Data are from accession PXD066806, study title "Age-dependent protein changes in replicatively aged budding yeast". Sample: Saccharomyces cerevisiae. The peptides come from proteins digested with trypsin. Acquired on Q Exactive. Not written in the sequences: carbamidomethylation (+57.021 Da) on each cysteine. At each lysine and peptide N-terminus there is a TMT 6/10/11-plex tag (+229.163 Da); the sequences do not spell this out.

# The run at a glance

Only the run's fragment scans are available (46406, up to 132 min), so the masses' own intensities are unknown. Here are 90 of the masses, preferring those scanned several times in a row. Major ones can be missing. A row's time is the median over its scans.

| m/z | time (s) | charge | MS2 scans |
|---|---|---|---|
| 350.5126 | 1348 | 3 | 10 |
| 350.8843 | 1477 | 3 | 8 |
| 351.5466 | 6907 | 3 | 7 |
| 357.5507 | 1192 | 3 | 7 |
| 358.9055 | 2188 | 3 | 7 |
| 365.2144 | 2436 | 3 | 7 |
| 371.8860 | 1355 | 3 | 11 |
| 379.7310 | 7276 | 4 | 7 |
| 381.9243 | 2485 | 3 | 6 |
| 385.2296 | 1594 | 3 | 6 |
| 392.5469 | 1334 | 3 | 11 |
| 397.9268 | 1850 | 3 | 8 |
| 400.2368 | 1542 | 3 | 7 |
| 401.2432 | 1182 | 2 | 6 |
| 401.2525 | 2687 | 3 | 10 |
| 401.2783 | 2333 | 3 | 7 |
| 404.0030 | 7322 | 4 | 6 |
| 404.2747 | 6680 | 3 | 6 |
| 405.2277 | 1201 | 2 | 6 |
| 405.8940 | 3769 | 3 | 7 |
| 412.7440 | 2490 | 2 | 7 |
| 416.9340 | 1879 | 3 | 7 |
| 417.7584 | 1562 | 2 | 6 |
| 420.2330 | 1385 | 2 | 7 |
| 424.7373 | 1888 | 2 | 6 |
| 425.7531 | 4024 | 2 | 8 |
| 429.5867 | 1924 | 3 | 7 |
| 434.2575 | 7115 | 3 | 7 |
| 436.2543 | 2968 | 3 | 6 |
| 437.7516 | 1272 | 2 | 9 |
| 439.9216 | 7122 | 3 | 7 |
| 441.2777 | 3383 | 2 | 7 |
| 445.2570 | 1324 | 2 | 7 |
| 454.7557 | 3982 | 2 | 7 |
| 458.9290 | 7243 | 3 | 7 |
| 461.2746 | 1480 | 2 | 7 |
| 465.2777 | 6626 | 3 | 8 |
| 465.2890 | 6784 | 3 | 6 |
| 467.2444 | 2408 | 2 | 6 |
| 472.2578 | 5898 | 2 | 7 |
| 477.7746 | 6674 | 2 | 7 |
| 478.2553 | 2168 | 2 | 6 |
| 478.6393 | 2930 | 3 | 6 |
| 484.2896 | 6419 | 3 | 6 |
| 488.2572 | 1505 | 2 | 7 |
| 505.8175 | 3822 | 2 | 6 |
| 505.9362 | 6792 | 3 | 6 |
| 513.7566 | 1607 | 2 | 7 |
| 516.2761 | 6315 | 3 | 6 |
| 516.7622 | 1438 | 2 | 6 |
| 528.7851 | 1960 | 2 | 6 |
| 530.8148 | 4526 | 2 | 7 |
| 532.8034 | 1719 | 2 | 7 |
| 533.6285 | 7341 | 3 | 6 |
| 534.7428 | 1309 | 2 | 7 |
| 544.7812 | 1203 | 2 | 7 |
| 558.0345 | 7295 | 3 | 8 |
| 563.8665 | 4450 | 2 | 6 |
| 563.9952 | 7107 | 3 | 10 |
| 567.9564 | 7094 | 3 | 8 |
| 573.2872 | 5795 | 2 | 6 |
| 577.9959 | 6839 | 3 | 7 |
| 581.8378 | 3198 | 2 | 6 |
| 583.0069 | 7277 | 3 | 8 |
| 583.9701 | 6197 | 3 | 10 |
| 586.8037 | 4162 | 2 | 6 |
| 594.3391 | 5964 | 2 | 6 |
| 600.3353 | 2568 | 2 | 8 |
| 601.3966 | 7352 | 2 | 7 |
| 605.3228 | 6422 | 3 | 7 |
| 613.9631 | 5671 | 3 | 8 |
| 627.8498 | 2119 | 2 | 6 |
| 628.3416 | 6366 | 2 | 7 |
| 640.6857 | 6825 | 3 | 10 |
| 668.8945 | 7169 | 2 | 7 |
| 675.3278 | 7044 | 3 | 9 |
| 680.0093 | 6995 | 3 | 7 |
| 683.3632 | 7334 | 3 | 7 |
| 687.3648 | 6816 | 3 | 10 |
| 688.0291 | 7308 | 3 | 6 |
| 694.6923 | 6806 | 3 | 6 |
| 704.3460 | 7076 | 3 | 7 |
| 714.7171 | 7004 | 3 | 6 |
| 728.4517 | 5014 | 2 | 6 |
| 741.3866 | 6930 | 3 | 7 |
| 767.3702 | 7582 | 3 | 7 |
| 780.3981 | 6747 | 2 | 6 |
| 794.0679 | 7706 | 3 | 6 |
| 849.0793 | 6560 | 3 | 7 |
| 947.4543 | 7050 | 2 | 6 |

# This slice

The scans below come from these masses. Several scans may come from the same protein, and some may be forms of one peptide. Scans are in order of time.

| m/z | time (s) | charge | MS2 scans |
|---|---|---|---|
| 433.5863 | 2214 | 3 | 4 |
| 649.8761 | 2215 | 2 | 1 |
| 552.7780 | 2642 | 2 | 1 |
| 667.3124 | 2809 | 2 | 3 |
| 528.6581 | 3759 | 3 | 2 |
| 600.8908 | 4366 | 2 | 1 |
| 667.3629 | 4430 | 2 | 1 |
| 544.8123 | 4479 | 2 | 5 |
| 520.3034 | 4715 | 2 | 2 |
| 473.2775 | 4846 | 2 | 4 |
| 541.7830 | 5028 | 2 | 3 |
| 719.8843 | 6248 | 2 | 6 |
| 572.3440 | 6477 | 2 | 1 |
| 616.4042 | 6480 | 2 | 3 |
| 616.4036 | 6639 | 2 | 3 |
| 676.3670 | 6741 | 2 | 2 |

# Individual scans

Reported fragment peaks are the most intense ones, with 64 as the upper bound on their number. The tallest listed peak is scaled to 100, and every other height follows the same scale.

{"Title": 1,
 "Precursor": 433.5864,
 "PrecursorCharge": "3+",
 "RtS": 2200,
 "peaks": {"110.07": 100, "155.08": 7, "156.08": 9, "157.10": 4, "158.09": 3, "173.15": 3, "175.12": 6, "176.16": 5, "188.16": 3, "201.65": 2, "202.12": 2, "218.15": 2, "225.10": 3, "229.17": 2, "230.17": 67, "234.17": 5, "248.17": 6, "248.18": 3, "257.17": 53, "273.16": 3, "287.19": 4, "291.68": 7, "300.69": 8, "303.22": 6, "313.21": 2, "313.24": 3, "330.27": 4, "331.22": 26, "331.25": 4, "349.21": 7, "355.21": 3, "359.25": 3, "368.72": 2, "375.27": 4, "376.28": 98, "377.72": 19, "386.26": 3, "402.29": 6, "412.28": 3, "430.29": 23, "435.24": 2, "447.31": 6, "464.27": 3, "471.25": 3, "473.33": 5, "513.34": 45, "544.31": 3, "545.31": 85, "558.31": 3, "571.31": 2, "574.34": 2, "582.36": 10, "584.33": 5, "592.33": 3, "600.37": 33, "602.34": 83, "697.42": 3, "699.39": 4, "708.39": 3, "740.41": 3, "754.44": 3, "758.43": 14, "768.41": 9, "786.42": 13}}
Interpretation: TVDGPSHK (confidence 99%)
Annotated peaks: 110.07 Imm-H, 155.08 internal-GP, 225.10 internal-SH, 230.17 tag ion, 257.17 y2(2+), 291.68 y3-18(2+), 300.69 y3(2+), 303.22 a1, 331.22 b1, 349.21 y4(2+), 359.25 y1-17, 368.72 y5-18(2+), 376.28 y1, 377.72 y5(2+), 402.29 a2, 412.28 b2-18, 430.29 b2, 435.24 y6(2+), 513.34 y2, 545.31 b3, 574.34 a4, 582.36 y3-18, 584.33 b4-18, 600.37 y3, 602.34 b4, 697.42 y4, 699.39 b5, 754.44 y5, 758.43 a6, 768.41 b6-18, 786.42 b6

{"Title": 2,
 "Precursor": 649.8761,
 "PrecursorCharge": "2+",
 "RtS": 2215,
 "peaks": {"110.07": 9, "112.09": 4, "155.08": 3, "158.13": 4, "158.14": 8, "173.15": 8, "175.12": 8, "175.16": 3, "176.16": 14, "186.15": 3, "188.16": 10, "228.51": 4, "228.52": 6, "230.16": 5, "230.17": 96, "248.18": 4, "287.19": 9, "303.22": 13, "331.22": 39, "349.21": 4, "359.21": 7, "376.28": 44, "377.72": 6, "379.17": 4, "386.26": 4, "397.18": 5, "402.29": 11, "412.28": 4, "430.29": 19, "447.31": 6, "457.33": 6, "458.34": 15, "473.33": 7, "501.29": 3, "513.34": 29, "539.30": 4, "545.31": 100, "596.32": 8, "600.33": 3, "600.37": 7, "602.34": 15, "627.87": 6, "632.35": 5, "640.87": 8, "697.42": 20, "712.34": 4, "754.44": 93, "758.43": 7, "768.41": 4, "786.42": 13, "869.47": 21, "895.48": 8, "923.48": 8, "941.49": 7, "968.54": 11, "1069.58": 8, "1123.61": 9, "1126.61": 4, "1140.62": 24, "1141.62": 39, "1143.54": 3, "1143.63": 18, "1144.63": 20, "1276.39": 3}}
Same neutral mass as scan 1, at another charge and at about the same time. Shared peaks include scan 1's b6, y1, y2, y3, y4, y4(2+), y5 and y5(2+).
Interpretation: TVDGPSHK (confidence 99%)
Annotated peaks: 110.07 Imm-H, 155.08 internal-GP, 230.17 tag ion, 303.22 a1, 331.22 b1, 349.21 y4(2+), 376.28 y1, 377.72 y5(2+), 379.17 internal-GPSH, 402.29 a2, 412.28 b2-18, 430.29 b2, 513.34 y2, 545.31 b3, 600.37 y3, 602.34 b4, 640.87 precursor-18(2+), 697.42 y4, 754.44 y5, 758.43 a6, 768.41 b6-18, 786.42 b6, 869.47 y6, 895.48 a7, 923.48 b7, 968.54 y7

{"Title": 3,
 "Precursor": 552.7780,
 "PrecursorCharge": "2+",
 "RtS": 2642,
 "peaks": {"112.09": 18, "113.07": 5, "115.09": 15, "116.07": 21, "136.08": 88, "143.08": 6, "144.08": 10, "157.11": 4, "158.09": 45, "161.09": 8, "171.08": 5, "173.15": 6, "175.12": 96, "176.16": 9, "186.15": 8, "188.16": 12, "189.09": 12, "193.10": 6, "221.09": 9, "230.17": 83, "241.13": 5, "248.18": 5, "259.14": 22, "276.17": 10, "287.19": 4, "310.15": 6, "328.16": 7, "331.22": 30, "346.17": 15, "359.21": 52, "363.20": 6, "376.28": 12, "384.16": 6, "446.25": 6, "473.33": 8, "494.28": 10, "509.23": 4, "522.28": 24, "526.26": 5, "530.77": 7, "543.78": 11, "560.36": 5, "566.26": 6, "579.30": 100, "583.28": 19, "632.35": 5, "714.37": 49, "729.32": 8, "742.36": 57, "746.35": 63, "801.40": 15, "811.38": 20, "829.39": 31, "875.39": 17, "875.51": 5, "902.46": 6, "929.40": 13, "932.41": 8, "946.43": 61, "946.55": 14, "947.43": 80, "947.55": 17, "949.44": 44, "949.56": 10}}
Interpretation: EYGYSTR (confidence 99%)
Annotated peaks: 112.09 Imm-R-17, 136.08 Imm-Y, 157.11 y1-18, 158.09 y1-17, 161.09 internal-ST-28, 171.08 internal-ST-18, 175.12 y1, 189.09 internal-ST, 193.10 internal-YG-28, 221.09 internal-YG, 230.17 tag ion, 259.14 y2-17, 276.17 y2, 331.22 a1, 346.17 y3-17, 359.21 b1, 363.20 y3, 384.16 internal-YGY, 494.28 a2, 509.23 y4-17, 522.28 b2, 526.26 y4, 543.78 precursor-18(2+), 566.26 y5-17, 579.30 b3, 583.28 y5, 714.37 a4, 729.32 y6-17, 742.36 b4, 746.35 y6, 801.40 a5, 811.38 b5-18, 829.39 b5

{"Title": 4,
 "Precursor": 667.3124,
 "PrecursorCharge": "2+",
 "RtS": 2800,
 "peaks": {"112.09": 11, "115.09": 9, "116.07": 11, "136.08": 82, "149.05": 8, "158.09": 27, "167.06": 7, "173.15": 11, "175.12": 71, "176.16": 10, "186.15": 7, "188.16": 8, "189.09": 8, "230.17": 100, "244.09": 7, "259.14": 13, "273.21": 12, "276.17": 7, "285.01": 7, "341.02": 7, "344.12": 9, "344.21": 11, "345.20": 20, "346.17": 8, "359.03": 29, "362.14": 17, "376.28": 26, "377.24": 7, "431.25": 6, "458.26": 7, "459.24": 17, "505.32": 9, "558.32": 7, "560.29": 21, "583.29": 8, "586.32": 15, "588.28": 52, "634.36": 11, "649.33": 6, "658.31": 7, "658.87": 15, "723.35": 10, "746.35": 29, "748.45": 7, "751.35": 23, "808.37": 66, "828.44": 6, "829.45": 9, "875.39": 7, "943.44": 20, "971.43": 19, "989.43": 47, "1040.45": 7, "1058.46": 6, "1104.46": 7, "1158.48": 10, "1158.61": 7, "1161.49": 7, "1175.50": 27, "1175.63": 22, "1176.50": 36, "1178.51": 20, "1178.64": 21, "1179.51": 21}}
Relative to scan 3, the neutral mass is about 229.07 Da heavier. The peaks in common include scan 3's y1, y2, y5 and y6. Moved by the same mass: scan 3's b1 to 588.28 (b3 here), b2 to 751.35 (b4 here), b3 to 808.37 (b5 here), b4 to 971.43 (b6 here), b5 to 1058.46 (b7 here).
Interpretation: DNEYGYSTR (confidence 99%)
Annotated peaks: 112.09 Imm-R-17, 136.08 Imm-Y, 158.09 y1-17, 175.12 y1, 189.09 internal-ST, 230.17 tag ion, 244.09 internal-NE, 259.14 y2-17, 276.17 y2, 345.20 b1, 346.17 y3-17, 431.25 a2, 459.24 b2, 560.29 a3, 583.29 y5, 588.28 b3, 658.31 precursor-18(2+), 723.35 a4, 746.35 y6, 751.35 b4, 808.37 b5, 875.39 y7, 943.44 a6, 971.43 b6, 989.43 y8, 1040.45 b7-18, 1058.46 b7

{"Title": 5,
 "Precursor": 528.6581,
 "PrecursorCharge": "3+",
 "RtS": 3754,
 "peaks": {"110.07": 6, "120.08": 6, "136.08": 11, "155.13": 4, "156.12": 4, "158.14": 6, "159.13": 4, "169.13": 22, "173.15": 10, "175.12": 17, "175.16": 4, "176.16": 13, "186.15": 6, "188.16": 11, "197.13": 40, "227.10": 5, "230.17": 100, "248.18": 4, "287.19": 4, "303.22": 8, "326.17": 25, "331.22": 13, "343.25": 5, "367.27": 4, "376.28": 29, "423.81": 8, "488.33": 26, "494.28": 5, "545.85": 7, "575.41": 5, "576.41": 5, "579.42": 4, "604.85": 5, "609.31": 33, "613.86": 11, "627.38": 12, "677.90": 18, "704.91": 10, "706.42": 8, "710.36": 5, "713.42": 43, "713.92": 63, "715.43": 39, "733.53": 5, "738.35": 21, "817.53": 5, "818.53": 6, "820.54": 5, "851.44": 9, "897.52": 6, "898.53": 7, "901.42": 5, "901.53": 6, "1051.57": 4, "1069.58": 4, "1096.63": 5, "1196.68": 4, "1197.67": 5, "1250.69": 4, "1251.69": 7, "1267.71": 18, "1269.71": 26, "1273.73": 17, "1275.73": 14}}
Interpretation: TYDEIKK (confidence 99%)
Annotated peaks: 136.08 Imm-Y, 230.17 tag ion, 303.22 a1, 331.22 b1, 367.27 y2(2+), 376.28 y1, 423.81 y3(2+), 488.33 y4(2+), 494.28 b2, 545.85 y5(2+), 604.85 b6(2+), 609.31 b3, 627.38 y6(2+), 710.36 a4, 733.53 y2, 738.35 b4, 851.44 b5

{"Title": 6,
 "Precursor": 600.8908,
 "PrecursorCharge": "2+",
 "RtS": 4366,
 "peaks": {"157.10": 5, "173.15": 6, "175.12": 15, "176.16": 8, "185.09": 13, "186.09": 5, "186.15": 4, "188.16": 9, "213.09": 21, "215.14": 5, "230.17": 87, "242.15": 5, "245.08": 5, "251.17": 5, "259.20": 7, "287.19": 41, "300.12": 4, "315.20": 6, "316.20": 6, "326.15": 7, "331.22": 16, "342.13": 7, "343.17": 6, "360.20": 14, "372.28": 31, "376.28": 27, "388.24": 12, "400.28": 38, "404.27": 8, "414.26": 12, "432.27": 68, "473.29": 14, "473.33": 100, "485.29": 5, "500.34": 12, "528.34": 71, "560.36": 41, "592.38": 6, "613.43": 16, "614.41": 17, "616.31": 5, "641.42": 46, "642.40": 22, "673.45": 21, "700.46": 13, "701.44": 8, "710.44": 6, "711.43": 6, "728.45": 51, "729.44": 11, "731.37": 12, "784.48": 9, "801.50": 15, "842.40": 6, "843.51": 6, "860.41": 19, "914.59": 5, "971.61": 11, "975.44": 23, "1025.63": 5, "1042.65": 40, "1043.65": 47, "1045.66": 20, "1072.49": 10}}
Interpretation: GIQLSPK (confidence 99%)
Annotated peaks: 157.10 internal-SP-28, 185.09 internal-SP, 230.17 tag ion, 242.15 internal-IQ, 259.20 a1, 287.19 b1, 372.28 a2, 376.28 y1, 400.28 b2, 473.33 y2, 500.34 a3, 528.34 b3, 560.36 y3, 592.38 precursor-17(2+), 613.43 a4, 641.42 b4, 673.45 y4, 700.46 a5, 710.44 b5-18, 711.43 b5-17, 728.45 b5, 784.48 y5-17, 801.50 y5, 914.59 y6

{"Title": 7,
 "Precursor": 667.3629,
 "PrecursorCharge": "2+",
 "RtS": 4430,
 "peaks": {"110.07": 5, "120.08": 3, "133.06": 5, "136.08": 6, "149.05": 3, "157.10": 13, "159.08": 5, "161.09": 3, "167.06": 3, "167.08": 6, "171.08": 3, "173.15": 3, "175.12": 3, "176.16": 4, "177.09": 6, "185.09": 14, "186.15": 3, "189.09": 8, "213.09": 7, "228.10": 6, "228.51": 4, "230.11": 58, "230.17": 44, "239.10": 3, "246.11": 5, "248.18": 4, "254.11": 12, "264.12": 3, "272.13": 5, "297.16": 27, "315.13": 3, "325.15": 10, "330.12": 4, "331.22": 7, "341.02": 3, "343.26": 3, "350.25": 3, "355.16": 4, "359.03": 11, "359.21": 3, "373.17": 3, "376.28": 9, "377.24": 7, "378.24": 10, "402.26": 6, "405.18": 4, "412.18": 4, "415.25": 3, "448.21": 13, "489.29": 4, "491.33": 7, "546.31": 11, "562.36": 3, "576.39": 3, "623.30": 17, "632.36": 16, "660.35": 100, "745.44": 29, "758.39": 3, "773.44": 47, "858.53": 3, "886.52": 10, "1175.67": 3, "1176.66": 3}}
Interpretation: TASGNIIPSSTG (confidence 99%)
Annotated peaks: 159.08 y2-18, 177.09 y2, 230.17 tag ion, 246.11 y3-18, 254.11 internal-PSS-18, 264.12 y3, 272.13 internal-PSS, 331.22 b1, 373.17 internal-PSST, 402.26 b2, 448.21 y5, 489.29 b3, 546.31 b4, 632.36 a5, 660.35 b5, 745.44 a6, 773.44 b6, 858.53 a7, 886.52 b7

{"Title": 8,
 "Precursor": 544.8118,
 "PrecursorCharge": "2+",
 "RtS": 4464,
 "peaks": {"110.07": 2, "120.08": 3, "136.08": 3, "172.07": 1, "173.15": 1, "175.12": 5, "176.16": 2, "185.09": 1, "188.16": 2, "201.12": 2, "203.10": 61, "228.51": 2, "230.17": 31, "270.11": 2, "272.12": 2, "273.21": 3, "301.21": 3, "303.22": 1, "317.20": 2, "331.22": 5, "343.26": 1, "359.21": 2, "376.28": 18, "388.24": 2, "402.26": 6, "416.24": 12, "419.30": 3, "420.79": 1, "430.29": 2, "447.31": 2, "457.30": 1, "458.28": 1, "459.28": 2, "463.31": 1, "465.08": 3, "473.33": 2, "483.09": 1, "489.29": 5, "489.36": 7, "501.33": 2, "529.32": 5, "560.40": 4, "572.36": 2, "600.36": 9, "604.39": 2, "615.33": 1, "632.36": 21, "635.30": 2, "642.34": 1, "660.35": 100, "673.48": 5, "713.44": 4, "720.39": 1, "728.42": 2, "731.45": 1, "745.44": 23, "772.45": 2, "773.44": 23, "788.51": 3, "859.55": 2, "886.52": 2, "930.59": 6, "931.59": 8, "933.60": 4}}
Relative to scan 7, this peptide measures about 245.10 Da lighter. Shared peaks include that scan's b1, b2, b3, b5, b6 and b7. Moved by the same mass: that scan's y5 to 203.10 (y2 here).
Interpretation: TASGNIIPS (confidence 98%)
Annotated peaks: 172.07 internal-GN, 185.09 y2-18, 203.10 y2, 230.17 tag ion, 303.22 a1, 331.22 b1, 402.26 b2, 489.29 b3, 632.36 a5, 642.34 b5-18, 660.35 b5, 745.44 a6, 773.44 b6, 886.52 b7

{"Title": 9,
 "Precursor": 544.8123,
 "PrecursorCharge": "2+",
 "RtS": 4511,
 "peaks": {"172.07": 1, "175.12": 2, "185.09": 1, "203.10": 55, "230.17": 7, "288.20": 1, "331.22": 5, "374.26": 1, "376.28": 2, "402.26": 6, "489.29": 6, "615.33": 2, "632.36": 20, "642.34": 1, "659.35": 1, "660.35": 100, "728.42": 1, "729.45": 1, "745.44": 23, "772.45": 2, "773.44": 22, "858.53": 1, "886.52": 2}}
Same precursor as scan 8. Recurring here: scan 8's b1, b2, b3, b5, b6, b7 and y2.
Interpretation: TASGNIIPS (confidence 99%)
Annotated peaks: 172.07 internal-GN, 185.09 y2-18, 203.10 y2, 230.17 tag ion, 331.22 b1, 374.26 a2, 402.26 b2, 489.29 b3, 632.36 a5, 642.34 b5-18, 660.35 b5, 745.44 a6, 773.44 b6, 858.53 a7, 886.52 b7

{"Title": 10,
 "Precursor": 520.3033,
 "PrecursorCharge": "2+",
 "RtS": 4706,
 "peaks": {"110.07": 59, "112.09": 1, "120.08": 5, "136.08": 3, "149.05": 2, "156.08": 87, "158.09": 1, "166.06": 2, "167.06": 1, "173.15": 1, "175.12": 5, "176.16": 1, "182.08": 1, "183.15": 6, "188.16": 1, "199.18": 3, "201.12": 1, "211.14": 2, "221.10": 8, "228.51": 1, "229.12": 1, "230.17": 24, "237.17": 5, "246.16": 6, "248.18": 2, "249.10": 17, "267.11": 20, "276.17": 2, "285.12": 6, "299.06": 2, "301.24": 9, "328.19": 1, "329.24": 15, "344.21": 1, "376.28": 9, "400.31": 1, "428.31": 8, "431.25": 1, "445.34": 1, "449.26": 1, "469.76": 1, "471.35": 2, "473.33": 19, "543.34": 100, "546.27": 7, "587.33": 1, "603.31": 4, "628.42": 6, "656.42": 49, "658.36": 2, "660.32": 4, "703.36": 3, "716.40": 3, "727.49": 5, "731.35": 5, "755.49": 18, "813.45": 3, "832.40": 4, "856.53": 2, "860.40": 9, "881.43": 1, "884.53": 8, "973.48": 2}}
Interpretation: VVDLVEH (confidence 98%)
Annotated peaks: 110.07 Imm-H, 156.08 y1, 201.12 internal-DL-28, 229.12 internal-DL, 230.17 tag ion, 267.11 y2-18, 285.12 y2, 301.24 a1, 328.19 internal-VDL, 329.24 b1, 400.31 a2, 428.31 b2, 543.34 b3, 628.42 a4, 656.42 b4, 727.49 a5, 755.49 b5, 856.53 a6, 884.53 b6

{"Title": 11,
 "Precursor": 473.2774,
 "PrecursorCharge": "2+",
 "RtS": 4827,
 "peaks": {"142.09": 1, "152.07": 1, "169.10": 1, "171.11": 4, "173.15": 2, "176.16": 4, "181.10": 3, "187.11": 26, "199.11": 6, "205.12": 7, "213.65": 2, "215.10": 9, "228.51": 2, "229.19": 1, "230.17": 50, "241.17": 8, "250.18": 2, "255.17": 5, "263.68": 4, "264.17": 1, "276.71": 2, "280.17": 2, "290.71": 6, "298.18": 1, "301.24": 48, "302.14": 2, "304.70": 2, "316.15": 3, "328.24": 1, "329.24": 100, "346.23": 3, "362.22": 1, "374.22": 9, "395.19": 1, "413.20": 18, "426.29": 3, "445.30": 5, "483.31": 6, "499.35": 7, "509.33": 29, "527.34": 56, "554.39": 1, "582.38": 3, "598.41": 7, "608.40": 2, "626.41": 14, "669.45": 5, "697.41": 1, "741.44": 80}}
Interpretation: VPTVDVS (confidence 95%)
Annotated peaks: 171.11 internal-PT-28, 181.10 internal-PT-18, 187.11 y2-18, 199.11 internal-PT, 205.12 y2, 215.10 internal-VD, 230.17 tag ion, 280.17 internal-PTV-18, 298.18 internal-PTV, 301.24 a1, 302.14 y3-18, 316.15 internal-TVD, 329.24 b1, 413.20 internal-PTVD, 426.29 b2, 499.35 a3, 509.33 b3-18, 527.34 b3, 598.41 a4, 608.40 b4-18, 626.41 b4, 741.44 b5

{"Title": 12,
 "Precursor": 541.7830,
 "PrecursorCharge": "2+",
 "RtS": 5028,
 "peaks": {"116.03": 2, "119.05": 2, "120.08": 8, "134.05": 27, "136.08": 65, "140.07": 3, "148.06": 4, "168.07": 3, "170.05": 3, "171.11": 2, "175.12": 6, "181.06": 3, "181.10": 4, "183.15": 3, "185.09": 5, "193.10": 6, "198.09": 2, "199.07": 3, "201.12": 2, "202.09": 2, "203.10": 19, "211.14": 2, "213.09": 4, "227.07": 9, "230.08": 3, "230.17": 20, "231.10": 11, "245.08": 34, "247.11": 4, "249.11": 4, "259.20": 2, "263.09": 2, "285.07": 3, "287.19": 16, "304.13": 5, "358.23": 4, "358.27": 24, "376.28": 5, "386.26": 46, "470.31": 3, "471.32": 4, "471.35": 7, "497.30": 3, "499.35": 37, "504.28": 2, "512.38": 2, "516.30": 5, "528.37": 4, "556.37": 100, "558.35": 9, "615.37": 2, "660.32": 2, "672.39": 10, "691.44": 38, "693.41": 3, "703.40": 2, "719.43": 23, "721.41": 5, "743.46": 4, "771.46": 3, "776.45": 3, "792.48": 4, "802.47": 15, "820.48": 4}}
Interpretation: GVLGYTED (confidence 99%)
Annotated peaks: 116.03 y1-18, 134.05 y1, 136.08 Imm-Y, 171.11 internal-LG, 203.10 internal-TE-28, 213.09 internal-TE-18, 230.17 tag ion, 231.10 internal-TE, 245.08 y2-18, 259.20 a1, 263.09 y2, 287.19 b1, 358.27 a2, 386.26 b2, 471.35 a3, 499.35 b3, 528.37 a4, 556.37 b4, 691.44 a5, 719.43 b5, 792.48 a6, 802.47 b6-18, 820.48 b6

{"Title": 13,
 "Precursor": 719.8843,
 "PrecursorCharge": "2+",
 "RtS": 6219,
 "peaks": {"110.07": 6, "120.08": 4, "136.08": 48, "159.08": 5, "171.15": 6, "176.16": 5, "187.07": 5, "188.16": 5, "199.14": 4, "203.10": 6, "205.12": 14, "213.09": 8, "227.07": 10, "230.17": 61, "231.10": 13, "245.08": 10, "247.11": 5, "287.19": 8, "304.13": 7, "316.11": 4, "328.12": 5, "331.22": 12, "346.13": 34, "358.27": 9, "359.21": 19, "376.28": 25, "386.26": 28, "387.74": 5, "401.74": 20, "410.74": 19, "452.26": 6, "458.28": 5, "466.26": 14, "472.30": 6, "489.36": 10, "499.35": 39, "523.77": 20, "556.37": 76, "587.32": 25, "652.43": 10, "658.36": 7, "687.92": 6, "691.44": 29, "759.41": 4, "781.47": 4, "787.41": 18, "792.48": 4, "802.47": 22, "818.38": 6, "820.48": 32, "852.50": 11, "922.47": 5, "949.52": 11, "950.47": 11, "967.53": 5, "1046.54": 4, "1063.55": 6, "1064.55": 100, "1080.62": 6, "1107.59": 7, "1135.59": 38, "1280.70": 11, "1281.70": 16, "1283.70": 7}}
Relative to scan 12, the neutral mass is about 356.20 Da heavier. The peaks in common include that scan's b1, b2, b3, b4 and b6.
Interpretation: GVLGYTEDAVVS (confidence 99%)
Annotated peaks: 136.08 Imm-Y, 159.08 internal-DA-28, 171.15 internal-VV-28, 187.07 internal-DA, 199.14 internal-VV, 203.10 internal-TE-28, 205.12 y2, 213.09 internal-TE-18, 227.07 internal-ED-18, 230.17 tag ion, 231.10 internal-TE, 245.08 internal-ED, 287.19 b1, 316.11 internal-EDA, 328.12 internal-TED-18, 346.13 internal-TED, 358.27 a2, 386.26 b2, 499.35 b3, 556.37 b4, 792.48 a6, 802.47 b6-18, 820.48 b6, 949.52 b7, 1046.54 b8-18, 1064.55 b8, 1107.59 a9, 1135.59 b9

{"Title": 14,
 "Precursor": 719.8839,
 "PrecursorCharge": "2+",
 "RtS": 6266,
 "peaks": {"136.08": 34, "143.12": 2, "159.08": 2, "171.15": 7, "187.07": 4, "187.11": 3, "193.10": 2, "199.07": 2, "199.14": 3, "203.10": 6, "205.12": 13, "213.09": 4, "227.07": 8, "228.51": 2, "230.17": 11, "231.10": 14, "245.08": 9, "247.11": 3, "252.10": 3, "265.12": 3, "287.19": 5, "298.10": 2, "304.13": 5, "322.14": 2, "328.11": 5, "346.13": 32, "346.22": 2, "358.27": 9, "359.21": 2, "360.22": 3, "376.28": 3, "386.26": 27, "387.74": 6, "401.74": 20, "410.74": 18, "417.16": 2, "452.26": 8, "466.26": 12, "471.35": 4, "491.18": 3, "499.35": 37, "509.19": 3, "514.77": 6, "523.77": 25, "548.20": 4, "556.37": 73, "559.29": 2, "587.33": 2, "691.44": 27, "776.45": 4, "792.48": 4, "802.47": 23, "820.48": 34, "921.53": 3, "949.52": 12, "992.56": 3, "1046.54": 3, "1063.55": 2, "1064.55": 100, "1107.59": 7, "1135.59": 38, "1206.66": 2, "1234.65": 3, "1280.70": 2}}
The same precursor as scan 13. The peaks in common include that scan's b2, b3, b4, b6, b7, b8, b9 and y2.
Interpretation: GVLGYTEDAVVS (confidence 99%)
Annotated peaks: 136.08 Imm-Y, 159.08 internal-DA-28, 171.15 internal-VV-28, 187.07 internal-DA, 187.11 y2-18, 199.14 internal-VV, 203.10 internal-TE-28, 205.12 y2, 213.09 internal-TE-18, 227.07 internal-ED-18, 230.17 tag ion, 231.10 internal-TE, 245.08 internal-ED, 247.11 internal-YT-18, 265.12 internal-YT, 287.19 b1, 304.13 internal-GYT-18, 322.14 internal-GYT, 328.11 internal-TED-18, 346.13 internal-TED, 358.27 a2, 386.26 b2, 417.16 internal-TEDA, 471.35 a3, 499.35 b3, 509.19 internal-YTED, 556.37 b4, 792.48 a6, 802.47 b6-18, 820.48 b6, 921.53 a7, 949.52 b7, 1046.54 b8-18, 1064.55 b8, 1107.59 a9, 1135.59 b9, 1206.66 a10, 1234.65 b10

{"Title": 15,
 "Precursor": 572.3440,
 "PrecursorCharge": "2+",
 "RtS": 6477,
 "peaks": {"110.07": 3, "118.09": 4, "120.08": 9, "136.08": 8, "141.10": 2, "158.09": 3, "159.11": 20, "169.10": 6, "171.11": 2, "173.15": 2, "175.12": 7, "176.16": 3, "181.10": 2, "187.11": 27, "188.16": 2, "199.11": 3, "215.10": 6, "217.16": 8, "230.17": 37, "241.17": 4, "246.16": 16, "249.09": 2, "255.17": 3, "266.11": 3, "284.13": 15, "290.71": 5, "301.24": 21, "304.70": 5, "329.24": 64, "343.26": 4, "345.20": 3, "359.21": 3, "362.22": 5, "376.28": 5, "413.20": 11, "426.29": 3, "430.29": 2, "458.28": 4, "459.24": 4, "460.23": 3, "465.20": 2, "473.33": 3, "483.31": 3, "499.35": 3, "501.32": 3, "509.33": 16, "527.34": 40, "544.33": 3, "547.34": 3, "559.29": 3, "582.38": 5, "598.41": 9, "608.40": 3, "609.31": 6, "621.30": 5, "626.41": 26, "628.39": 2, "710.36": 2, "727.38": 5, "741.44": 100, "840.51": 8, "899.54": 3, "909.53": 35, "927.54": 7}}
Against scan 11, this peptide measures about 198.13 Da heavier. The peaks in common include that scan's b1, b2, b3, b4 and b5.
Interpretation: VPTVDVSVV (confidence 99%)
Annotated peaks: 118.09 y1, 159.11 internal-VS-28, 169.10 internal-VS-18, 171.11 internal-PT-28, 181.10 internal-PT-18, 187.11 internal-VS, 199.11 internal-PT, 215.10 internal-VD, 217.16 y2, 230.17 tag ion, 301.24 a1, 329.24 b1, 413.20 internal-PTVD, 426.29 b2, 499.35 a3, 509.33 b3-18, 527.34 b3, 598.41 a4, 608.40 b4-18, 626.41 b4, 741.44 b5, 840.51 b6, 899.54 a7, 909.53 b7-18, 927.54 b7

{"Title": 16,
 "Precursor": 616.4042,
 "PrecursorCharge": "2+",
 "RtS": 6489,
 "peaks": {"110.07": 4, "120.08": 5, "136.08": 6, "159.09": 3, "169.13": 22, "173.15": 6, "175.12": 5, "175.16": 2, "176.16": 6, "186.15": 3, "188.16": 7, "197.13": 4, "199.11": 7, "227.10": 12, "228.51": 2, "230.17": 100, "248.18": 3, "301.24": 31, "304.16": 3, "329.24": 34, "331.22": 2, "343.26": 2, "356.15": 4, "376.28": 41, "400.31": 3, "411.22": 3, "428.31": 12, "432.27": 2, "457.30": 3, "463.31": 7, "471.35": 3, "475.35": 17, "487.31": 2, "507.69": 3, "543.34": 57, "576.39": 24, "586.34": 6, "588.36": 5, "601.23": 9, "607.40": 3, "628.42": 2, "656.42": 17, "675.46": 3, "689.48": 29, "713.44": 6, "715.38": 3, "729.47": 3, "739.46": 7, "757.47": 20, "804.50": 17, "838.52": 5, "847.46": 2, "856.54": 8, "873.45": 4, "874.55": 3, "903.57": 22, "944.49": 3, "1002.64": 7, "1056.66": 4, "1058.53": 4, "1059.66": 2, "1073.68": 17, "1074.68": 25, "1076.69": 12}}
Interpretation: VVDLTVK (confidence 99%)
Annotated peaks: 230.17 tag ion, 301.24 a1, 329.24 b1, 376.28 y1, 400.31 a2, 428.31 b2, 475.35 y2, 543.34 b3, 576.39 y3, 607.40 precursor-18(2+), 628.42 a4, 656.42 b4, 689.48 y4, 729.47 a5, 739.46 b5-18, 757.47 b5, 804.50 y5, 838.52 b6-18, 856.54 b6, 903.57 y6

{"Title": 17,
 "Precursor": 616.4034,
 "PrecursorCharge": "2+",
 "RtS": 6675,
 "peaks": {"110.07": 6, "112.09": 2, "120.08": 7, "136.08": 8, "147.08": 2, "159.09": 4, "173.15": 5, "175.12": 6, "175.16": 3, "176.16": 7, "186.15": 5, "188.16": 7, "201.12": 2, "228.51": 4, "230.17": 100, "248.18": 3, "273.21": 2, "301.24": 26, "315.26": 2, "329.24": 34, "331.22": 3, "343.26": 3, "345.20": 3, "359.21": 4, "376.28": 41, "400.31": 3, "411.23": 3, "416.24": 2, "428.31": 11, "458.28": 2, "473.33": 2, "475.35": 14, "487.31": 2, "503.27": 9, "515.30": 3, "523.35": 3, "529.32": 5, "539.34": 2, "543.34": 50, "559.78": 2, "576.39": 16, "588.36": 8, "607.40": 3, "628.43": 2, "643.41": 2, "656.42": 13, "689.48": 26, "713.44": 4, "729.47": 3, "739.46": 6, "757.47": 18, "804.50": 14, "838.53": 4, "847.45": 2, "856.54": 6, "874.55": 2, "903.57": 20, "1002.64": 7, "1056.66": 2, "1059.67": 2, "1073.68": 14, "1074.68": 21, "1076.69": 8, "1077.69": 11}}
Same precursor as scan 16, but 3 min later. Recurring here: scan 16's b5, b6, y1, y2, y3, y4, y5 and y6.
Interpretation: VVDLTVK (confidence 99%)
Annotated peaks: 201.12 internal-TV, 230.17 tag ion, 301.24 a1, 329.24 b1, 376.28 y1, 400.31 a2, 428.31 b2, 475.35 y2, 543.34 b3, 576.39 y3, 607.40 precursor-18(2+), 628.43 a4, 656.42 b4, 689.48 y4, 729.47 a5, 739.46 b5-18, 757.47 b5, 804.50 y5, 838.53 b6-18, 856.54 b6, 903.57 y6

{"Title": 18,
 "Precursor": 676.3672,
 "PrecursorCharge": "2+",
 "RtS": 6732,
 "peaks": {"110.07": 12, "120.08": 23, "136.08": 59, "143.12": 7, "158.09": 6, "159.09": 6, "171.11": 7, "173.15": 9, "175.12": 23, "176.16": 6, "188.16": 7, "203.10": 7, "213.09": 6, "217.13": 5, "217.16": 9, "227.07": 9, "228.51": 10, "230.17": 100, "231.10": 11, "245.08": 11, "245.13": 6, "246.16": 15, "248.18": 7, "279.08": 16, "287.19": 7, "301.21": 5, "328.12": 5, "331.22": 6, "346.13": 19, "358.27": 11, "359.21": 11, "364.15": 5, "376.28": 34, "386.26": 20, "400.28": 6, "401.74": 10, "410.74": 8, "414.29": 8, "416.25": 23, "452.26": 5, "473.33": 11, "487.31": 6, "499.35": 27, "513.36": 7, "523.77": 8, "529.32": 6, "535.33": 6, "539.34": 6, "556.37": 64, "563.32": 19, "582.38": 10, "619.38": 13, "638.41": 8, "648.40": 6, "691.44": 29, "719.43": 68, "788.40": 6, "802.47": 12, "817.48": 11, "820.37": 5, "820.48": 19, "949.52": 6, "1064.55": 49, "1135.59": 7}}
Relative to scan 14, the neutral mass is about 87.03 Da lighter. Shared peaks include scan 14's b1, b2, b3, b4, b6, b7, b8 and b9.
Interpretation: GVLGYTEDAVV (confidence 99%)
Annotated peaks: 136.08 Imm-Y, 217.16 y2, 230.17 tag ion, 287.19 b1, 328.12 internal-TED-18, 346.13 internal-TED, 358.27 a2, 386.26 b2, 499.35 b3, 556.37 b4, 691.44 a5, 719.43 b5, 802.47 b6-18, 820.48 b6, 949.52 b7, 1064.55 b8, 1135.59 b9

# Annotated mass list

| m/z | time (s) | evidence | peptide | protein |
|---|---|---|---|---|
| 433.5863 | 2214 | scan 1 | TVDGPSHK | TDH3 (or a close relative) |
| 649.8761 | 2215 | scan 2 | TVDGPSHK | TDH3 (or a close relative) |
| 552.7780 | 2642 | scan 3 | EYGYSTR | TDH3 (or a close relative) |
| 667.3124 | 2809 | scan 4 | DNEYGYSTR | TDH3 (or a close relative) |
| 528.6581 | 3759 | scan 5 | TYDEIKK | TDH3 (or a close relative) |
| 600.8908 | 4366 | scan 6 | GIQLSPK | TDH3 (or a close relative) |
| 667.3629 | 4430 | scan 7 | TASGNIIPSSTG | TDH3 (or a close relative) |
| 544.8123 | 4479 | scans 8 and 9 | TASGNIIPS | TDH3 (or a close relative) |
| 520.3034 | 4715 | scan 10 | VVDLVEH | TDH3 (or a close relative) |
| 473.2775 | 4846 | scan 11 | VPTVDVS | TDH3 (or a close relative) |
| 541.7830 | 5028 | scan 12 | GVLGYTED | TDH3 (or a close relative) |
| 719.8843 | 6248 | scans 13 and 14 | GVLGYTEDAVVS | TDH3 (or a close relative) |
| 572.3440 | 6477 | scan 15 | VPTVDVSVV | TDH3 (or a close relative) |
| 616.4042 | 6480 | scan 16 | VVDLTVK | TDH3 (or a close relative) |
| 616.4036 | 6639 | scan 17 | VVDLTVK | TDH3 (or a close relative) |
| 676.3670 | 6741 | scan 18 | GVLGYTEDAVV | TDH3 (or a close relative) |

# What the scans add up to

- Scans 1, 2, 3, 4, 5, 6, 7, 8, 9, 10, 11, 12, 13, 14, 15, 16, 17 and 18: 14 peptides of Glyceraldehyde-3-phosphate dehydrogenase 3 (TDH3, P00359). These scans cover residues 185-192, 199-210, 233-246, 252-258, 270-281, 298-304 and 313-328 of its 332 residues. Each could also come from a close relative.